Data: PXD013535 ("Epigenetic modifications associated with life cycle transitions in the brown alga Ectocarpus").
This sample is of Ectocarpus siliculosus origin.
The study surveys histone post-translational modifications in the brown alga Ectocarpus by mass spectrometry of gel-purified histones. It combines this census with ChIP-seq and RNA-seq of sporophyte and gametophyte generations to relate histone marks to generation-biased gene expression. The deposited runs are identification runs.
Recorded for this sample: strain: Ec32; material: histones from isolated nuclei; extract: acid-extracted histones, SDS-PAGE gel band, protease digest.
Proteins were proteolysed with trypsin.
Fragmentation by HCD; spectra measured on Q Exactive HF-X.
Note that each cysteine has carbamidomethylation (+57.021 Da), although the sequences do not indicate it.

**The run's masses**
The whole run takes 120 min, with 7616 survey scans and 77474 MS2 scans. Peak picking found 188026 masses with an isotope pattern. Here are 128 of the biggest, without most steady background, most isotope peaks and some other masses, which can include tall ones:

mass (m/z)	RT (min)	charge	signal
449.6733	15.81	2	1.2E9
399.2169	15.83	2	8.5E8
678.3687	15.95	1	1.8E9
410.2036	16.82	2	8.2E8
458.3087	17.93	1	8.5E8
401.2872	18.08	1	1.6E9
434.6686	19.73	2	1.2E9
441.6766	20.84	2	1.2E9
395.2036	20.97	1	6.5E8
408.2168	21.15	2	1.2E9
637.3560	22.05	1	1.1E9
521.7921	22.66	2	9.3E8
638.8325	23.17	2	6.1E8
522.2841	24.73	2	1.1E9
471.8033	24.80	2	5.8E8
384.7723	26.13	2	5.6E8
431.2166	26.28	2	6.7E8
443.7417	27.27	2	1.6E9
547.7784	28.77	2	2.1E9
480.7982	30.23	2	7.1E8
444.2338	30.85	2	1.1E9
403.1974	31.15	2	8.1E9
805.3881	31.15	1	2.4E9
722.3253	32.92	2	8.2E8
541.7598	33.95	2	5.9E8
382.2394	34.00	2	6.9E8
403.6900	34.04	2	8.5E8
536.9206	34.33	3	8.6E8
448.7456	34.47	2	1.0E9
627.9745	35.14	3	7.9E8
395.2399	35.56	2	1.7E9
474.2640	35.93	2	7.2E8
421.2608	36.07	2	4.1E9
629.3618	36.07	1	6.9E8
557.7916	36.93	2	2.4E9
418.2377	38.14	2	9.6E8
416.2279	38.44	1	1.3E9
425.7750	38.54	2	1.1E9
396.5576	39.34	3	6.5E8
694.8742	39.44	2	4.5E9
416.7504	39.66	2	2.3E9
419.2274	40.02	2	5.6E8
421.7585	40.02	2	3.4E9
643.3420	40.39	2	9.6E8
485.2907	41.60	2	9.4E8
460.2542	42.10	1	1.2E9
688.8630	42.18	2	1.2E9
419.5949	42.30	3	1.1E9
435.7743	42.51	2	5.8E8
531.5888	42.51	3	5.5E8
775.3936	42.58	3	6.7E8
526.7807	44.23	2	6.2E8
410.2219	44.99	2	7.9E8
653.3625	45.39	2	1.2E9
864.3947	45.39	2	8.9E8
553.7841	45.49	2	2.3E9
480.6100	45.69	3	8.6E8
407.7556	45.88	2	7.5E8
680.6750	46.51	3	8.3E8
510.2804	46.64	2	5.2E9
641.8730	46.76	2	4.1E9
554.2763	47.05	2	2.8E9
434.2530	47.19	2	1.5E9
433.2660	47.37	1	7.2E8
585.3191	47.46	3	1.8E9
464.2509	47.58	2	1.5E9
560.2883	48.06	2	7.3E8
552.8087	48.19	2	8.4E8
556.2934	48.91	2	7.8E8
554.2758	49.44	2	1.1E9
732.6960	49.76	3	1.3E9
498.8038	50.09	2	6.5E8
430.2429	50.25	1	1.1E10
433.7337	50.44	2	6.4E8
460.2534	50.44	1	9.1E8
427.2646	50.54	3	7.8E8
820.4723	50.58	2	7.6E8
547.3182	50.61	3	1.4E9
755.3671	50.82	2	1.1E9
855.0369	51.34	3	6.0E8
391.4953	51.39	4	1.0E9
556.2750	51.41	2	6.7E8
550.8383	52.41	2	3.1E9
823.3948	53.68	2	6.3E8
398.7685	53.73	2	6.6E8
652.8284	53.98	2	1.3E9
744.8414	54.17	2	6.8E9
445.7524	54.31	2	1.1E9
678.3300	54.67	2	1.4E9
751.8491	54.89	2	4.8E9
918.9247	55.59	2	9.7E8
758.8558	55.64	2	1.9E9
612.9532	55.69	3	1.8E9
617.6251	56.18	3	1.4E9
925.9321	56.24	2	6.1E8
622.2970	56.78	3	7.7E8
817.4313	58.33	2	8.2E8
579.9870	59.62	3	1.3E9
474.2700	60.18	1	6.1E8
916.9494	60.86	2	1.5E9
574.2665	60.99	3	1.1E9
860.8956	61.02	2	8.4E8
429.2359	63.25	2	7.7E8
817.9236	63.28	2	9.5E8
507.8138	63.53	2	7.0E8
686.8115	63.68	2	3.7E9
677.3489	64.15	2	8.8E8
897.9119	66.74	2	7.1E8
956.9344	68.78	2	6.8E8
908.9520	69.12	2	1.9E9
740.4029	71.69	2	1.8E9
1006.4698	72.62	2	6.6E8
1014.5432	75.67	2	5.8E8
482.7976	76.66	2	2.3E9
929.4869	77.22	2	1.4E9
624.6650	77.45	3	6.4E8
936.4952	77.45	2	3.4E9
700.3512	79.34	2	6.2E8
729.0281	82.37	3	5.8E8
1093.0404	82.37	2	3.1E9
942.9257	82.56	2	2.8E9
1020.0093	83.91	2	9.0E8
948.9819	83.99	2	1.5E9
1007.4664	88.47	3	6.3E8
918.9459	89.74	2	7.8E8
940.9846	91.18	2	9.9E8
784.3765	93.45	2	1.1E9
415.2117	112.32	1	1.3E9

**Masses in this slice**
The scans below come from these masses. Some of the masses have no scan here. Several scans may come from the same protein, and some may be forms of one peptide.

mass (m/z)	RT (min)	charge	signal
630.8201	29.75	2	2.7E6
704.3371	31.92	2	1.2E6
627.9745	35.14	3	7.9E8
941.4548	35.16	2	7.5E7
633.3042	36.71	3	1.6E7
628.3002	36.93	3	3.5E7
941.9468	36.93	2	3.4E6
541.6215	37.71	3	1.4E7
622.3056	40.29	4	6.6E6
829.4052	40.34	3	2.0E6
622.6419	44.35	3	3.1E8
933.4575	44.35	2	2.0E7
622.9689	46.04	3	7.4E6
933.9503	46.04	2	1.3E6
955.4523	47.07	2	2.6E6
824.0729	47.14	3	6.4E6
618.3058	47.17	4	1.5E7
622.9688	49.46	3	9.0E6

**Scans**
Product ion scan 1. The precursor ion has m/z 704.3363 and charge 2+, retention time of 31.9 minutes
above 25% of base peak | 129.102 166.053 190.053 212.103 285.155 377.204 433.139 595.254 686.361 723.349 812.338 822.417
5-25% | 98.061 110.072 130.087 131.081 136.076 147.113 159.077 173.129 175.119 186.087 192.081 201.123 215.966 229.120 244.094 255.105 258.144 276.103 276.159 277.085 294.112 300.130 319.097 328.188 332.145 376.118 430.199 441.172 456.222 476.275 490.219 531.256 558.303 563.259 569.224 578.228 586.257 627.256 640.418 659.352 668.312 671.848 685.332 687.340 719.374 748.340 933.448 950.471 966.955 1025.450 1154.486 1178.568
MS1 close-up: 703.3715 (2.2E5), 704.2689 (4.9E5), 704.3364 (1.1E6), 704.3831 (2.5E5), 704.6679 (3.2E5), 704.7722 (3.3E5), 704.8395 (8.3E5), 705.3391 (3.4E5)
Peaks accounted for: 166.053 [y1 +M(ox)], 294.112 [y2 +Q], 595.254 [y5 +PGF], 723.349 [y6 +K], 822.417 [y7 +V], 950.471 [y8 +Q], 1178.568 [y11 +GGN], 159.077 [b2 +AS], 586.257 [b7], 685.332 [b8 +V], 276.103 [y2-H2O], 277.085 [y2-NH3], 531.256 [y5-CH4SO], 578.228 [y5-NH3], 659.352 [y6-CH4SO], 933.448 [y8-NH3], 212.103 [b3-H2O], 569.224 [b7-NH3], 131.081 [a2], 186.087 [AGG internal], 300.130 [GNQ internal]
Rank 1: ASAGGNQVKPGFQM(ox) - 99%
Protein: Manganese stabilising protein (PsbO, D8LG03)

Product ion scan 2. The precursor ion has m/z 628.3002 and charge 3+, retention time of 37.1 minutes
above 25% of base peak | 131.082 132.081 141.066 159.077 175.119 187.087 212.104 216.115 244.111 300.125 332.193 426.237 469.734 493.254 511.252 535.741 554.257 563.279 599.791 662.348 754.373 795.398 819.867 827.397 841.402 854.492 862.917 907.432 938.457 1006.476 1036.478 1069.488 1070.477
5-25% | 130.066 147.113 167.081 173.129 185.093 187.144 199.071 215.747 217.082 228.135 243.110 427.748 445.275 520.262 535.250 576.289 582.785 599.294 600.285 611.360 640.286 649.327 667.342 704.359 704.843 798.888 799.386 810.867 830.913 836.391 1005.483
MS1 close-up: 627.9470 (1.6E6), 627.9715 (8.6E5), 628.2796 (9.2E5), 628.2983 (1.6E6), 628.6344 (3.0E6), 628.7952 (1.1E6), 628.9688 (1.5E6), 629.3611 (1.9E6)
Peaks accounted for: 175.119 [y1 +R], 493.254 [y5], 640.286 [y6 +M(ox)], 1070.477 [y10], 535.741 [y10++], 599.791 [y11++ +K], 649.327 [y12++ +V], 798.888 [y15++ +GNQ], 827.397 [y16++ +G], 862.917 [y17++ +A], 159.077 [b2 +AS], 576.289 [y6-CH4SO], 1006.476 [y10-CH4SO], 704.843 [y13-NH3++], 795.398 [y16-CH4SO++], 830.913 [y17-CH4SO++], 141.066 [b2-H2O], 212.104 [b3-H2O], 131.082 [a2], 799.386 [y15++ 13C]
Rank 1: ASAGGNQVKPGFQ(deam)M(ox)GGGFR - 85%
Protein: Manganese stabilising protein (PsbO, D8LG03)

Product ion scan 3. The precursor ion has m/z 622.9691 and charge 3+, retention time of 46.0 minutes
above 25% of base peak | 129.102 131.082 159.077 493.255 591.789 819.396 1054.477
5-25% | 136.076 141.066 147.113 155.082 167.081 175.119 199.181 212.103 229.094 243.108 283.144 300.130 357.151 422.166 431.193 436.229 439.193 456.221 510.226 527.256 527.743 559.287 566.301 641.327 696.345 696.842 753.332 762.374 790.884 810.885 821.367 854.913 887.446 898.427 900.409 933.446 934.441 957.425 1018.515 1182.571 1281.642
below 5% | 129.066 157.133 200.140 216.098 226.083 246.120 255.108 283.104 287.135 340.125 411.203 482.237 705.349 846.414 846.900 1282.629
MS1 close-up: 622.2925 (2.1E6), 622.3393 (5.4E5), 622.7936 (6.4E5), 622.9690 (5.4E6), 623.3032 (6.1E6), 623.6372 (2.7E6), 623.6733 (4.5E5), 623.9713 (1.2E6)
Relative to scan 2, the neutral mass is about 15.99 Da lighter. The peaks in common include scan 2's b2, y1 and y5. Shifted by that mass, divided by the ion's charge: that scan's y10 to 1054.477, y10++ to 527.743, y11++ to 591.789, y12++ to 641.327, y15++ to 790.884.
Peaks accounted for: 175.119 [y1 +R], 436.229 [y4 +GGF], 493.255 [y5 +G], 753.332 [y7 +Q(deam)M], 900.409 [y8 +F], 957.425 [y9 +G], 1054.477 [y10 +P], 527.743 [y10++], 1182.571 [y11 +K], 591.789 [y11++], 1281.642 [y12 +V], 641.327 [y12++], 705.349 [y13++ +Q], 762.374 [y14++ +N], 790.884 [y15++ +G], 819.396 [y16++ +G], 854.913 [y17++ +A], 898.427 [y18++ +S], 159.077 [b2 +AS], 287.135 [b4 +AG], 846.900 [b18++], 696.842 [y13-NH3++], 810.885 [y16-NH3++], 141.066 [b2-H2O], 212.103 [b3-H2O], 131.082 [a2], 129.066 [AG internal], 155.082 [PG internal], 216.098 [SAG internal], 229.094 [GGN internal], 243.108 [NQ internal], 300.130 [GNQ internal], 357.151 [GGNQ internal], 431.193 [PGFQ(deam) internal]
Rank 1: ASAGGNQVKPGFQ(deam)MGGGFR - 98%
Protein: Manganese stabilising protein (PsbO, D8LG03)

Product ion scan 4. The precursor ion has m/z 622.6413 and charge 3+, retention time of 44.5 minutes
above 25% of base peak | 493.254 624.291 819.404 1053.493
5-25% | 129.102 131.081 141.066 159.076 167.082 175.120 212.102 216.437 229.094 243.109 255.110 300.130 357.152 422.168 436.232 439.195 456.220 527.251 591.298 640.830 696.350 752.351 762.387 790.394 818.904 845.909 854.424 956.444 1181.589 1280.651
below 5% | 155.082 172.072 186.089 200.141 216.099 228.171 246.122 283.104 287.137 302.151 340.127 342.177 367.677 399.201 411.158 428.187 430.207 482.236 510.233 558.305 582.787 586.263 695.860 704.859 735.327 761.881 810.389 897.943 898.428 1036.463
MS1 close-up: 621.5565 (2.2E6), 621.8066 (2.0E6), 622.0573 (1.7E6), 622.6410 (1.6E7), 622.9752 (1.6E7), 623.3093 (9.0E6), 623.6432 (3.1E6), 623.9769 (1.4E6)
Against scan 3, the neutral mass is about 0.98 Da lighter. Shared peaks include that scan's b2, b4, y1, y4 and y5. Moved by the same mass, divided by the ion's charge: scan 3's y7 to 752.351, y9 to 956.444, y10 to 1053.493, y10++ to 527.251, y11 to 1181.589.
Peaks accounted for: 175.120 [y1 +R], 436.232 [y4 +GGF], 493.254 [y5 +G], 624.291 [y6 +M], 752.351 [y7 +Q], 956.444 [y9 +GF], 1053.493 [y10 +P], 527.251 [y10++], 1181.589 [y11 +K], 591.298 [y11++], 1280.651 [y12 +V], 640.830 [y12++], 704.859 [y13++ +Q], 761.881 [y14++ +N], 790.394 [y15++ +G], 818.904 [y16++ +G], 854.424 [y17++ +A], 897.943 [y18++ +S], 159.076 [b2 +AS], 287.137 [b4 +AG], 586.263 [b7 +GNQ], 735.327 [y7-NH3], 1036.463 [y10-NH3], 582.787 [y11-NH3++], 696.350 [y13-NH3++], 810.389 [y16-NH3++], 845.909 [y17-NH3++], 141.066 [b2-H2O], 212.102 [b3-H2O], 131.081 [a2], 155.082 [PG internal], 172.072 [GN internal], 186.089 [AGG internal], 216.099 [SAG internal], 228.171 [VK internal], 229.094 [GGN internal], 243.109 [NQ internal], 300.130 [GNQ internal], 302.151 [PGF internal], 342.177 [NQV internal], 357.152 [GGNQ internal], 399.201 [GNQV internal], 430.207 [PGFQ internal], 762.387 [y14++ 13C], 819.404 [y16++ 13C]
Rank 1: ASAGGNQVKPGFQMGGGFR - 99%
Protein: Manganese stabilising protein (PsbO, D8LG03)

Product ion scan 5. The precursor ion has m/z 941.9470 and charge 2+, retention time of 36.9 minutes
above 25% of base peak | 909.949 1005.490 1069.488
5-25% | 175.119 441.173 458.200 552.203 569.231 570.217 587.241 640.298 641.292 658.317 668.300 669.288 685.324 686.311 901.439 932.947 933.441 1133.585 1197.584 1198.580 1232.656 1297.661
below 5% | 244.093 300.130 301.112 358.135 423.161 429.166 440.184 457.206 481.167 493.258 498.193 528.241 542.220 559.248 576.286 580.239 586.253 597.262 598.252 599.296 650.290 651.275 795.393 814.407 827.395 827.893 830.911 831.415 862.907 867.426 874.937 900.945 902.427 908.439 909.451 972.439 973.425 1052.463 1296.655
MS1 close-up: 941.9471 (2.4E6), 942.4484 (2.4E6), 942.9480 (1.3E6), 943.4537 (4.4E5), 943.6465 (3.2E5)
Same neutral mass as scan 2, at another charge and at about the same time. A modification may sit on another residue here, which would move the fragments between the two sites. Shared peaks include scan 2's y1, y5, y16++ and y17++.
Peaks accounted for: 175.119 [y1 +R], 493.258 [y5], 972.439 [y9], 1069.488 [y10 +P], 1197.584 [y11 +K], 599.296 [y11++], 1296.655 [y12 +V], 827.395 [y16++], 862.907 [y17++ +A], 458.200 [b6], 587.241 [b7 +Q(deam)], 686.311 [b8 +V], 814.407 [b9 +K], 576.286 [y6-CH4SO], 908.439 [y9-CH4SO], 1005.490 [y10-CH4SO], 1052.463 [y10-NH3], 1133.585 [y11-CH4SO], 1232.656 [y12-CH4SO], 795.393 [y16-CH4SO++], 830.911 [y17-CH4SO++], 441.173 [b6-NH3], 569.231 [b7-H2O], 570.217 [b7-NH3], 668.300 [b8-H2O], 669.288 [b8-NH3], 559.248 [a7], 658.317 [a8], 909.949 [parent-CH4SO++], 932.947 [parent-H2O++], 933.441 [parent-NH3++], 300.130 [AGGN internal], 301.112 [GNQ(deam) internal], 358.135 [GGNQ(deam) internal], 827.893 [y16++ 13C], 831.415 [y17-CH4SO++ 13C], 1198.580 [y11 13C], 1297.661 [y12 13C]
Rank 1: ASAGGNQ(deam)VKPGFQM(ox)GGGFR - 95%
Protein: Manganese stabilising protein (PsbO, D8LG03)

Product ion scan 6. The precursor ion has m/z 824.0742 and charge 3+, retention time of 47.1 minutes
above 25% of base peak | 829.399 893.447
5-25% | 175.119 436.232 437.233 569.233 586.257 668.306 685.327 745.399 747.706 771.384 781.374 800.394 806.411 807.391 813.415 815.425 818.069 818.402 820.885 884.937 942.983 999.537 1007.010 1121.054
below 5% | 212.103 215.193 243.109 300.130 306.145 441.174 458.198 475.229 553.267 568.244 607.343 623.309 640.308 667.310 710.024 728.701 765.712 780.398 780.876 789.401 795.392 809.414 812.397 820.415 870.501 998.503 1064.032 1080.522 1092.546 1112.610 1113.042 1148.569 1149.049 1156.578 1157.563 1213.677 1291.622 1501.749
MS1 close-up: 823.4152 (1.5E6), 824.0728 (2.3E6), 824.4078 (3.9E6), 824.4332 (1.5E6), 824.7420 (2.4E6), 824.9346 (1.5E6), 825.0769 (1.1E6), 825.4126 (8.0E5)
Compared with scan 4, the neutral mass is about 604.30 Da heavier. Shared peaks include scan 4's b7 and y1. Shifted by that mass, divided by the ion's charge: that scan's y10++ to 829.399 (y15++ here), y11++ to 893.447 (y16++ here), y12++ to 942.983 (y17++ here), y13++ to 1007.010 (y18++ here), y14++ to 1064.032 (y19++ here).
Peaks accounted for: 175.119 [y1 +R], 623.309 [y5], 780.876 [y14++], 829.399 [y15++ +P], 893.447 [y16++ +K], 942.983 [y17++ +V], 1007.010 [y18++ +Q], 1064.032 [y19++ +N], 1092.546 [y20++ +G], 1121.054 [y21++ +G], 747.706 [y21+++], 1156.578 [y22++ +A], 771.384 [y22+++], 800.394 [y23+++ +S], 458.198 [b6], 586.257 [b7 +Q], 685.327 [b8 +V], 813.415 [b9 +K], 1080.522 [y10-NH3], 820.885 [y15-NH3++], 884.937 [y16-NH3++], 998.503 [y18-NH3++], 212.103 [b3-H2O], 441.174 [b6-NH3], 568.244 [b7-H2O], 569.233 [b7-NH3], 667.310 [b8-H2O], 668.306 [b8-NH3], 818.069 [parent-H2O+++], 818.402 [parent-NH3+++], 243.109 [NQ internal], 300.130 [GNQ internal], 781.374 [y14++ 13C]
Rank 1: ASAGGNQVKPGFQMGGGFRTPSYR - 90%
Protein: Manganese stabilising protein (PsbO, D8LG03)

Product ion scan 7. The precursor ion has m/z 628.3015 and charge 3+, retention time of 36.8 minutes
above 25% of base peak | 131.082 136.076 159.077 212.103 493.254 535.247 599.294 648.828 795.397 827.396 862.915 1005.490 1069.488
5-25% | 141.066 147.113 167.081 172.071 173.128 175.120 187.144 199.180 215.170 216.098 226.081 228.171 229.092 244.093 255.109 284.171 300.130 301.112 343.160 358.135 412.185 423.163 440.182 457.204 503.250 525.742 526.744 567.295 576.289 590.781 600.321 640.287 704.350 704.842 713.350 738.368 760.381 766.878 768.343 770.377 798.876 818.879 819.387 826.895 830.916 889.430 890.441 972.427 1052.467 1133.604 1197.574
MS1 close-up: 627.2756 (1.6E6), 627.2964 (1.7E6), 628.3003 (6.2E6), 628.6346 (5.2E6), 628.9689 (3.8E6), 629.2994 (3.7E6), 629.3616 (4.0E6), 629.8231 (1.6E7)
The same neutral mass as scan 5, in a different charge state and at about the same time. The peaks in common include that scan's y1, y5, y9, y10, y11, y11++, y16++ and y17++.
Peaks accounted for: 175.120 [y1 +R], 493.254 [y5], 640.287 [y6 +M(ox)], 768.343 [y7 +Q], 972.427 [y9 +GF], 1069.488 [y10 +P], 535.247 [y10++], 1197.574 [y11 +K], 599.294 [y11++], 648.828 [y12++ +V], 713.350 [y13++ +Q(deam)], 770.377 [y14++ +N], 798.876 [y15++ +G], 827.396 [y16++ +G], 862.915 [y17++ +A], 159.077 [b2 +AS], 576.289 [y6-CH4SO], 704.350 [y7-CH4SO], 1005.490 [y10-CH4SO], 1052.467 [y10-NH3], 503.250 [y10-CH4SO++], 526.744 [y10-NH3++], 567.295 [y11-CH4SO++], 590.781 [y11-NH3++], 704.842 [y13-NH3++], 738.368 [y14-CH4SO++], 766.878 [y15-CH4SO++], 795.397 [y16-CH4SO++], 818.879 [y16-NH3++], 830.916 [y17-CH4SO++], 141.066 [b2-H2O], 212.103 [b3-H2O], 440.182 [b6-H2O], 131.082 [a2], 172.071 [GN internal], 216.098 [SAG internal], 228.171 [VK internal], 229.092 [GGN internal], 244.093 [NQ(deam) internal], 300.130 [AGGN internal], 301.112 [GNQ(deam) internal], 343.160 [NQ(deam)V internal], 358.135 [GGNQ(deam) internal], 819.387 [y16-NH3++ 13C]
Rank 1: ASAGGNQ(deam)VKPGFQM(ox)GGGFR - 85% or ASAGGN(deam)QVKPGFQM(ox)GGGFR - 10%
Positional isomers that this scan does not fully resolve.
Protein: Manganese stabilising protein (PsbO, D8LG03)

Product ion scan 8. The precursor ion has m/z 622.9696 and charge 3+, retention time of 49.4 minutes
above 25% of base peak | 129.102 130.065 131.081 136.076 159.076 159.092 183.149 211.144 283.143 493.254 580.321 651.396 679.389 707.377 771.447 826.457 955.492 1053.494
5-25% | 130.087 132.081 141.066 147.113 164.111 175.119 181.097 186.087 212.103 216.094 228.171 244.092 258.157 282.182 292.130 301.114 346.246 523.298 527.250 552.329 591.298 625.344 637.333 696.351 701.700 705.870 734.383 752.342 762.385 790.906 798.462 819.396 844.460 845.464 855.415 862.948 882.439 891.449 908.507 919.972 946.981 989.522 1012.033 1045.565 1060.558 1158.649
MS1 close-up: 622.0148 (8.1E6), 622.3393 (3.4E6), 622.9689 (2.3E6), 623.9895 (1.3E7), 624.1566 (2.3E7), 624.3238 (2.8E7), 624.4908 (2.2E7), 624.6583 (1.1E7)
The same precursor as scan 3, but 3 min later. A modification may sit on another residue here, which would move the fragments between the two sites. Recurring here: scan 3's b2, y1, y5 and y16++.
Peaks accounted for: 175.119 [y1 +R], 493.254 [y5], 1053.494 [y10], 527.250 [y10++], 591.298 [y11++ +K], 819.396 [y16++], 159.076 [b2 +AS], 696.351 [y13-NH3++], 141.066 [b2-H2O], 212.103 [b3-H2O], 131.081 [a2]
Rank 1: ASAGGN(deam)QVKPGFQMGGGFR - 55% or ASAGGNQ(deam)VKPGFQMGGGFR - 35%
Positional isomers that this scan does not fully resolve.
Protein: Manganese stabilising protein (PsbO, D8LG03)

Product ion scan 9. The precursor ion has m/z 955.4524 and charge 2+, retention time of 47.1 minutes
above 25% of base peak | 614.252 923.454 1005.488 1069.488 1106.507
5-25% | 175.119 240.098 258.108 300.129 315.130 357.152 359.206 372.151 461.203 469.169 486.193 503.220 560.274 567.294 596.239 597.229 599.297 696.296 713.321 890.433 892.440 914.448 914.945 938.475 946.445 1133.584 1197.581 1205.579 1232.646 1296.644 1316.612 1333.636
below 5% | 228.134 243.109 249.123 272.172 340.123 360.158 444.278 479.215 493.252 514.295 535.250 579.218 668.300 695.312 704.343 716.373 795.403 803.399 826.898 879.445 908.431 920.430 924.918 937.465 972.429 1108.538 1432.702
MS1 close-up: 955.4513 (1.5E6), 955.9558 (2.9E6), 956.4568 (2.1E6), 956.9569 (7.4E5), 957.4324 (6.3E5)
Against scan 7, this peptide measures about 27.01 Da heavier. Shared peaks include that scan's y1, y5, y9, y10, y10++, y11 and y11++.
Peaks accounted for: 175.119 [y1 +R], 493.252 [y5], 972.429 [y9], 1069.488 [y10 +P], 535.250 [y10++], 1197.581 [y11 +K], 599.297 [y11++], 1296.644 [y12 +V], 826.898 [y16++], 258.108 [b3 +(fo)-ASA], 315.130 [b4 +G], 372.151 [b5 +G], 486.193 [b6 +N], 614.252 [b7 +Q], 713.321 [b8 +V], 938.475 [b10 +KP], 908.431 [y9-CH4SO], 1005.488 [y10-CH4SO], 1133.584 [y11-CH4SO], 567.294 [y11-CH4SO++], 1232.646 [y12-CH4SO], 704.343 [y13-NH3++], 240.098 [b3-H2O], 469.169 [b6-NH3], 596.239 [b7-H2O], 597.229 [b7-NH3], 695.312 [b8-H2O], 696.296 [b8-NH3], 923.454 [parent-CH4SO++], 946.445 [parent-H2O++], 228.134 [QV internal], 243.109 [NQ internal], 300.129 [GNQ internal], 357.152 [GGNQ internal]
Rank 1: (fo)-ASAGGNQVKPGFQM(ox)GGGFR - 75% or AS(fo)AGGNQVKPGFQM(ox)GGGFR - 10%
Positional isomers that this scan does not fully resolve.
Protein: Manganese stabilising protein (PsbO, D8LG03)

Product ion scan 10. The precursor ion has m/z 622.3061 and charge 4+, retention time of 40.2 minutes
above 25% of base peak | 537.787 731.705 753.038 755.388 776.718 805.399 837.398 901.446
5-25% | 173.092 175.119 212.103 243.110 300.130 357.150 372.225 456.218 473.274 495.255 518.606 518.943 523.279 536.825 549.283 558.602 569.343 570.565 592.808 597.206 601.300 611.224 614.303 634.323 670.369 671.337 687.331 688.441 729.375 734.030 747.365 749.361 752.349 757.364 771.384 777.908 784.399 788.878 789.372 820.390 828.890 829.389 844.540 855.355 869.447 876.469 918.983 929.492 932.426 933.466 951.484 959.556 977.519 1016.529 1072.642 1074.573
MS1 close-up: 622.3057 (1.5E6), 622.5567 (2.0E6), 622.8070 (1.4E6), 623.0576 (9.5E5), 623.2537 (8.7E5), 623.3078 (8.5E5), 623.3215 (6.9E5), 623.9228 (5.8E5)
Compared with scan 6, this peptide measures about 15.99 Da heavier. Recurring here: that scan's y1. Moved by the same mass, divided by the ion's charge: that scan's y14++ to 788.878, y15++ to 837.398, y16++ to 901.446, y21+++ to 753.038, y22+++ to 776.718.
Peaks accounted for: 175.119 [y1 +R], 549.283 [y10++], 788.878 [y14++], 837.398 [y15++ +P], 558.602 [y15+++], 901.446 [y16++ +K], 601.300 [y16+++], 634.323 [y17+++ +V], 734.030 [y20+++ +GNQ], 753.038 [y21+++ +G], 776.718 [y22+++ +A], 752.349 [b16++], 805.399 [y15-CH4SO++], 828.890 [y15-NH3++], 869.447 [y16-CH4SO++], 212.103 [b3-H2O], 300.130 [GNQ internal], 357.150 [GGNQ internal], 829.389 [y15-NH3++ 13C]
Rank 1: ASAGGNQVKPGFQM(ox)GGGFRTPSYR - 90%
Protein: Manganese stabilising protein (PsbO, D8LG03)

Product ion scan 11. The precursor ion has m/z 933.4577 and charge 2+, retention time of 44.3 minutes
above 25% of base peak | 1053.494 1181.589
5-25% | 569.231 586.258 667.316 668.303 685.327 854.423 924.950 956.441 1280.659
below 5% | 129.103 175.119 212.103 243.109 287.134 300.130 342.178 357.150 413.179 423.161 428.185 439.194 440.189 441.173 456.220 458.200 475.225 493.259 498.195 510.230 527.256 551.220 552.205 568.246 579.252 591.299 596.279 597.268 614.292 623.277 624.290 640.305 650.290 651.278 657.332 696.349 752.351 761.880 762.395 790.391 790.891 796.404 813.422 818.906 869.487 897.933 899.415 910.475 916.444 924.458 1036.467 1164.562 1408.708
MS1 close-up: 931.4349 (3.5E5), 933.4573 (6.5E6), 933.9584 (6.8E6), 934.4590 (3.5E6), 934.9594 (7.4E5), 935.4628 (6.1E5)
The same neutral mass as scan 4, in a different charge state and at about the same time. Shared peaks include scan 4's y11, y11++, y12, y14++, y15++, y16++, y17++ and y18++.
Peaks accounted for: 175.119 [y1 +R], 624.290 [y6], 752.351 [y7 +Q], 899.415 [y8 +F], 956.441 [y9 +G], 1053.494 [y10 +P], 527.256 [y10++], 1181.589 [y11 +K], 591.299 [y11++], 1280.659 [y12 +V], 1408.708 [y13 +Q], 761.880 [y14++ +N], 790.391 [y15++ +G], 818.906 [y16++ +G], 854.423 [y17++ +A], 897.933 [y18++ +S], 287.134 [b4], 458.200 [b6 +GN], 586.258 [b7 +Q], 685.327 [b8 +V], 813.422 [b9 +K], 910.475 [b10 +P], 1036.467 [y10-NH3], 1164.562 [y11-NH3], 696.349 [y13-NH3++], 212.103 [b3-H2O], 440.189 [b6-H2O], 441.173 [b6-NH3], 568.246 [b7-H2O], 569.231 [b7-NH3], 667.316 [b8-H2O], 668.303 [b8-NH3], 657.332 [a8], 924.458 [parent-H2O++], 924.950 [parent-NH3++], 243.109 [NQ internal], 300.130 [GNQ internal], 342.178 [NQV internal], 357.150 [GGNQ internal], 790.891 [y15++ 13C]
Rank 1: ASAGGNQVKPGFQMGGGFR - 99%
Protein: Manganese stabilising protein (PsbO, D8LG03)

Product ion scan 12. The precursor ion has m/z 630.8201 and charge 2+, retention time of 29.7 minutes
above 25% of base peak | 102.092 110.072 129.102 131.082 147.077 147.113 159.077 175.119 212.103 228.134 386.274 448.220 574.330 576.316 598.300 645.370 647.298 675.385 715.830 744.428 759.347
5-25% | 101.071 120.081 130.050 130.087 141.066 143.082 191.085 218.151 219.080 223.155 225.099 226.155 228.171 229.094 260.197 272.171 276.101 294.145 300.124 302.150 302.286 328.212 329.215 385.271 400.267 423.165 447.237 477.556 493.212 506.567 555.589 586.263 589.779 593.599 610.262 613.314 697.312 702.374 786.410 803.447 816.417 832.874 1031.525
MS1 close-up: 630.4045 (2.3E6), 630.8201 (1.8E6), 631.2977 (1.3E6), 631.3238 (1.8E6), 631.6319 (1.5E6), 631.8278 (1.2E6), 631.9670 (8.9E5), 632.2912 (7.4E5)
Compared with scan 11, this peptide measures about 605.28 Da lighter. The peaks in common include that scan's b7. Shifted by that mass: scan 11's y7 to 147.077 (y1 here), y8 to 294.145 (y2 here), y10 to 448.220 (y4 here), y11 to 576.316 (y5 here), y12 to 675.385 (y6 here).
Peaks accounted for: 147.077 [y1 +Q], 294.145 [y2 +F], 448.220 [y4 +PG], 576.316 [y5 +K], 675.385 [y6 +V], 803.447 [y7 +Q], 1031.525 [y10 +GGN], 159.077 [b2 +AS], 586.263 [b7], 130.050 [y1-NH3], 786.410 [y7-NH3], 141.066 [b2-H2O], 212.103 [b3-H2O], 131.082 [a2], 229.094 [GGN internal], 302.150 [PGF internal], 101.071 [imm(Q)], 120.081 [imm(F)]
Rank 1: ASAGGNQVKPGFQ - 99%
Protein: Manganese stabilising protein (PsbO, D8LG03)

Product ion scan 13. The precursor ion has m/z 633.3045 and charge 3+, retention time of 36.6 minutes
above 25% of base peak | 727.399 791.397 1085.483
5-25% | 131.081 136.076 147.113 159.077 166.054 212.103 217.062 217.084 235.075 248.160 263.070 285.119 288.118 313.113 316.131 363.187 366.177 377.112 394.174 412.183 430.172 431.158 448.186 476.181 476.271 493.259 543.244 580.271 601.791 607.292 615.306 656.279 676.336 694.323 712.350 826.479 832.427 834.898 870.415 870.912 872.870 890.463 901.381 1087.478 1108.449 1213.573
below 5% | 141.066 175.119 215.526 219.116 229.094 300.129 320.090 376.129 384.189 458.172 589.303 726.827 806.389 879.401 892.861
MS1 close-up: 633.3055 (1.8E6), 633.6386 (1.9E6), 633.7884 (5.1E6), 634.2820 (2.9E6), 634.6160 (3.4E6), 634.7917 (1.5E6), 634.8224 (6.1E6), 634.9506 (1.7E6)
Peaks accounted for: 175.119 [y1 +R], 656.279 [y6], 1085.483 [y10], 543.244 [y10++], 1213.573 [y11 +K], 607.292 [y11++], 806.389 [y15++], 834.898 [y16++ +G], 870.415 [y17++ +A], 159.077 [b2 +AS], 712.350 [y13-NH3++], 141.066 [b2-H2O], 212.103 [b3-H2O], 694.323 [b14-H2O++], 131.081 [a2], 229.094 [GGN internal], 300.129 [GNQ internal], 870.912 [y17++ 13C]
Rank 1: ASAGGNQVKPGFQM(diox)GGGFR - 40%
Protein: Manganese stabilising protein (PsbO, D8LG03), if the peptide is right

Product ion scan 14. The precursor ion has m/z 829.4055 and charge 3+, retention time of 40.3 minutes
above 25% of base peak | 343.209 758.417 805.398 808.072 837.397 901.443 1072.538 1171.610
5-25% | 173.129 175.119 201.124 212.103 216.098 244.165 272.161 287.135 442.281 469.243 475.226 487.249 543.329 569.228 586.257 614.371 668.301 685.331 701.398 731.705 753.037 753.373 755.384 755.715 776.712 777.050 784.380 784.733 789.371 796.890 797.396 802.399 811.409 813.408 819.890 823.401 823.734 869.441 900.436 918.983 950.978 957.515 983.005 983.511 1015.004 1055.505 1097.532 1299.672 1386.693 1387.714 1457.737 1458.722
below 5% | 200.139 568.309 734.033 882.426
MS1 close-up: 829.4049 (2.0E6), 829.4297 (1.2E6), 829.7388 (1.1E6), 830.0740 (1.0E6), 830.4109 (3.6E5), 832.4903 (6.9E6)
Same neutral mass as scan 10, in a different charge state and at about the same time. Recurring here: scan 10's y1, y15++, y16++, y21+++ and y22+++.
Peaks accounted for: 175.119 [y1 +R], 983.511 [y8], 837.397 [y15++], 901.443 [y16++ +K], 950.978 [y17++ +V], 1015.004 [y18++ +Q], 753.037 [y21+++ +GGN], 776.712 [y22+++ +A], 287.135 [b4], 586.257 [b7 +GNQ], 685.331 [b8 +V], 805.398 [y15-CH4SO++], 869.441 [y16-CH4SO++], 918.983 [y17-CH4SO++], 983.005 [y18-CH4SO++], 212.103 [b3-H2O], 569.228 [b7-NH3], 668.301 [b8-NH3], 808.072 [parent-CH4SO+++], 823.401 [parent-H2O+++], 823.734 [parent-NH3+++], 216.098 [SAG internal], 753.373 [y21+++ 13C], 777.050 [y22+++ 13C]
Rank 1: ASAGGNQVKPGFQM(ox)GGGFRTPSYR - 90%
Protein: Manganese stabilising protein (PsbO, D8LG03)

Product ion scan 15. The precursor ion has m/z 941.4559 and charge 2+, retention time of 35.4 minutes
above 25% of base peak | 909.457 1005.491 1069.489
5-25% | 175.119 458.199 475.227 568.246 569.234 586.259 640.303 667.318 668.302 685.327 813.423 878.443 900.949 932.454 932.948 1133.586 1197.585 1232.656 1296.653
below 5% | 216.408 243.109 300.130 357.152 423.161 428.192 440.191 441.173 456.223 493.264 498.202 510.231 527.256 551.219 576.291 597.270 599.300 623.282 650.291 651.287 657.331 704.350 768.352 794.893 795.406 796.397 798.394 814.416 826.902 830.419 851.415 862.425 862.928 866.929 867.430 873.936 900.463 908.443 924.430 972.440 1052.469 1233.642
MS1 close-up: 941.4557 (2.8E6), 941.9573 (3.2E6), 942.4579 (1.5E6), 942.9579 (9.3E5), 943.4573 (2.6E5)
Against scan 2, the neutral mass is about 0.98 Da lighter. The peaks in common include scan 2's y1. Shifted by that mass, divided by the ion's charge: scan 2's y10 to 1069.489, y11++ to 599.300, y15++ to 798.394, y16++ to 826.902, y17++ to 862.425.
Peaks accounted for: 175.119 [y1 +R], 768.352 [y7], 972.440 [y9 +GF], 1069.489 [y10 +P], 1197.585 [y11 +K], 599.300 [y11++], 1296.653 [y12 +V], 798.394 [y15++ +GNQ], 826.902 [y16++ +G], 862.425 [y17++ +A], 458.199 [b6], 586.259 [b7 +Q], 685.327 [b8 +V], 813.423 [b9 +K], 576.291 [y6-CH4SO], 851.415 [y8-CH4SO], 908.443 [y9-CH4SO], 1005.491 [y10-CH4SO], 1052.469 [y10-NH3], 1133.586 [y11-CH4SO], 1232.656 [y12-CH4SO], 704.350 [y13-NH3++], 830.419 [y17-CH4SO++], 440.191 [b6-H2O], 441.173 [b6-NH3], 568.246 [b7-H2O], 569.234 [b7-NH3], 667.318 [b8-H2O], 668.302 [b8-NH3], 795.406 [b9-H2O], 796.397 [b9-NH3], 657.331 [a8], 909.457 [parent-CH4SO++], 932.454 [parent-H2O++], 932.948 [parent-NH3++], 243.109 [NQ internal], 300.130 [GNQ internal], 357.152 [GGNQ internal], 862.928 [y17++ 13C]
Rank 1: ASAGGNQVKPGFQM(ox)GGGFR - 99%
Protein: Manganese stabilising protein (PsbO, D8LG03)

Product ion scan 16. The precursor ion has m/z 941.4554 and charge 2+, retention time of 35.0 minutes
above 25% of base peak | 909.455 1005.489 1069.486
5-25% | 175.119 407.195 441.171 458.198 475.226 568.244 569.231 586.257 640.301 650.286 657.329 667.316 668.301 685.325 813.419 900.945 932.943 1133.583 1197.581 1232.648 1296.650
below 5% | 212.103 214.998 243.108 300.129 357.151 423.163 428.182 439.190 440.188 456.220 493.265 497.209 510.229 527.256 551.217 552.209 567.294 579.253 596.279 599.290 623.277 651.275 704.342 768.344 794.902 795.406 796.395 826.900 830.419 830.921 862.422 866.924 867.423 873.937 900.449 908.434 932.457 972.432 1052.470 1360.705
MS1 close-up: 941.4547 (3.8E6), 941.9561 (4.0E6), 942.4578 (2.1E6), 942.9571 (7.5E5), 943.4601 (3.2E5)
The same precursor as scan 15 and at about the same time. Shared peaks include that scan's y7, y9, y10, y11, y11++, y12, y16++ and y17++.
Peaks accounted for: 175.119 [y1 +R], 768.344 [y7], 972.432 [y9 +GF], 1069.486 [y10 +P], 1197.581 [y11 +K], 599.290 [y11++], 1296.650 [y12 +V], 826.900 [y16++], 862.422 [y17++ +A], 458.198 [b6], 586.257 [b7 +Q], 685.325 [b8 +V], 813.419 [b9 +K], 908.434 [y9-CH4SO], 1005.489 [y10-CH4SO], 1133.583 [y11-CH4SO], 567.294 [y11-CH4SO++], 1232.648 [y12-CH4SO], 1360.705 [y13-CH4SO], 704.342 [y13-NH3++], 794.902 [y16-CH4SO++], 830.419 [y17-CH4SO++], 212.103 [b3-H2O], 440.188 [b6-H2O], 441.171 [b6-NH3], 568.244 [b7-H2O], 569.231 [b7-NH3], 667.316 [b8-H2O], 668.301 [b8-NH3], 795.406 [b9-H2O], 796.395 [b9-NH3], 657.329 [a8], 909.455 [parent-CH4SO++], 932.943 [parent-NH3++], 243.108 [NQ internal], 300.129 [GNQ internal], 357.151 [GGNQ internal], 830.921 [y17-CH4SO++ 13C]
Rank 1: ASAGGNQVKPGFQM(ox)GGGFR - 99%
Protein: Manganese stabilising protein (PsbO, D8LG03)

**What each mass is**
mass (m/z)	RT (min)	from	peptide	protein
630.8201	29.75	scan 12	ASAGGNQVKPGFQ	PsbO
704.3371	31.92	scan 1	ASAGGNQVKPGFQM(ox)	PsbO
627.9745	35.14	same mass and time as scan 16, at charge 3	ASAGGNQVKPGFQM(ox)GGGFR	PsbO
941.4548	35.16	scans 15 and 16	ASAGGNQVKPGFQM(ox)GGGFR	PsbO
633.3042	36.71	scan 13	ASAGGNQVKPGFQM(diox)GGGFR (only a guess)	PsbO, if the peptide is right
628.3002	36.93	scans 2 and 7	ASAGGNQVKPGFQ(deam)M(ox)GGGFR	PsbO
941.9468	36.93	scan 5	ASAGGNQ(deam)VKPGFQM(ox)GGGFR	PsbO
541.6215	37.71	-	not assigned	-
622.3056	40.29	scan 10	ASAGGNQVKPGFQM(ox)GGGFRTPSYR	PsbO
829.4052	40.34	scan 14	ASAGGNQVKPGFQM(ox)GGGFRTPSYR	PsbO
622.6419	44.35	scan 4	ASAGGNQVKPGFQMGGGFR	PsbO
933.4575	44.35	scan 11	ASAGGNQVKPGFQMGGGFR	PsbO
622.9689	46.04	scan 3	ASAGGNQVKPGFQ(deam)MGGGFR	PsbO
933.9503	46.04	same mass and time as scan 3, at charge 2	ASAGGNQVKPGFQ(deam)MGGGFR	PsbO
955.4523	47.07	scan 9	(fo)-ASAGGNQVKPGFQM(ox)GGGFR (site uncertain)	PsbO
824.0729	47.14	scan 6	ASAGGNQVKPGFQMGGGFRTPSYR	PsbO
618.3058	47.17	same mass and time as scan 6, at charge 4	ASAGGNQVKPGFQMGGGFRTPSYR	PsbO
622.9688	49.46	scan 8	ASAGGN(deam)QVKPGFQMGGGFR (site uncertain)	PsbO

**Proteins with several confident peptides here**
- Scans 1, 2, 3, 4, 5, 6, 7, 8, 9, 10, 11, 12, 14, 15 and 16: 4 peptides of Manganese stabilising protein (PsbO, D8LG03). These scans cover residues 205-228 of its 325 residues. Scan 13 may belong here too.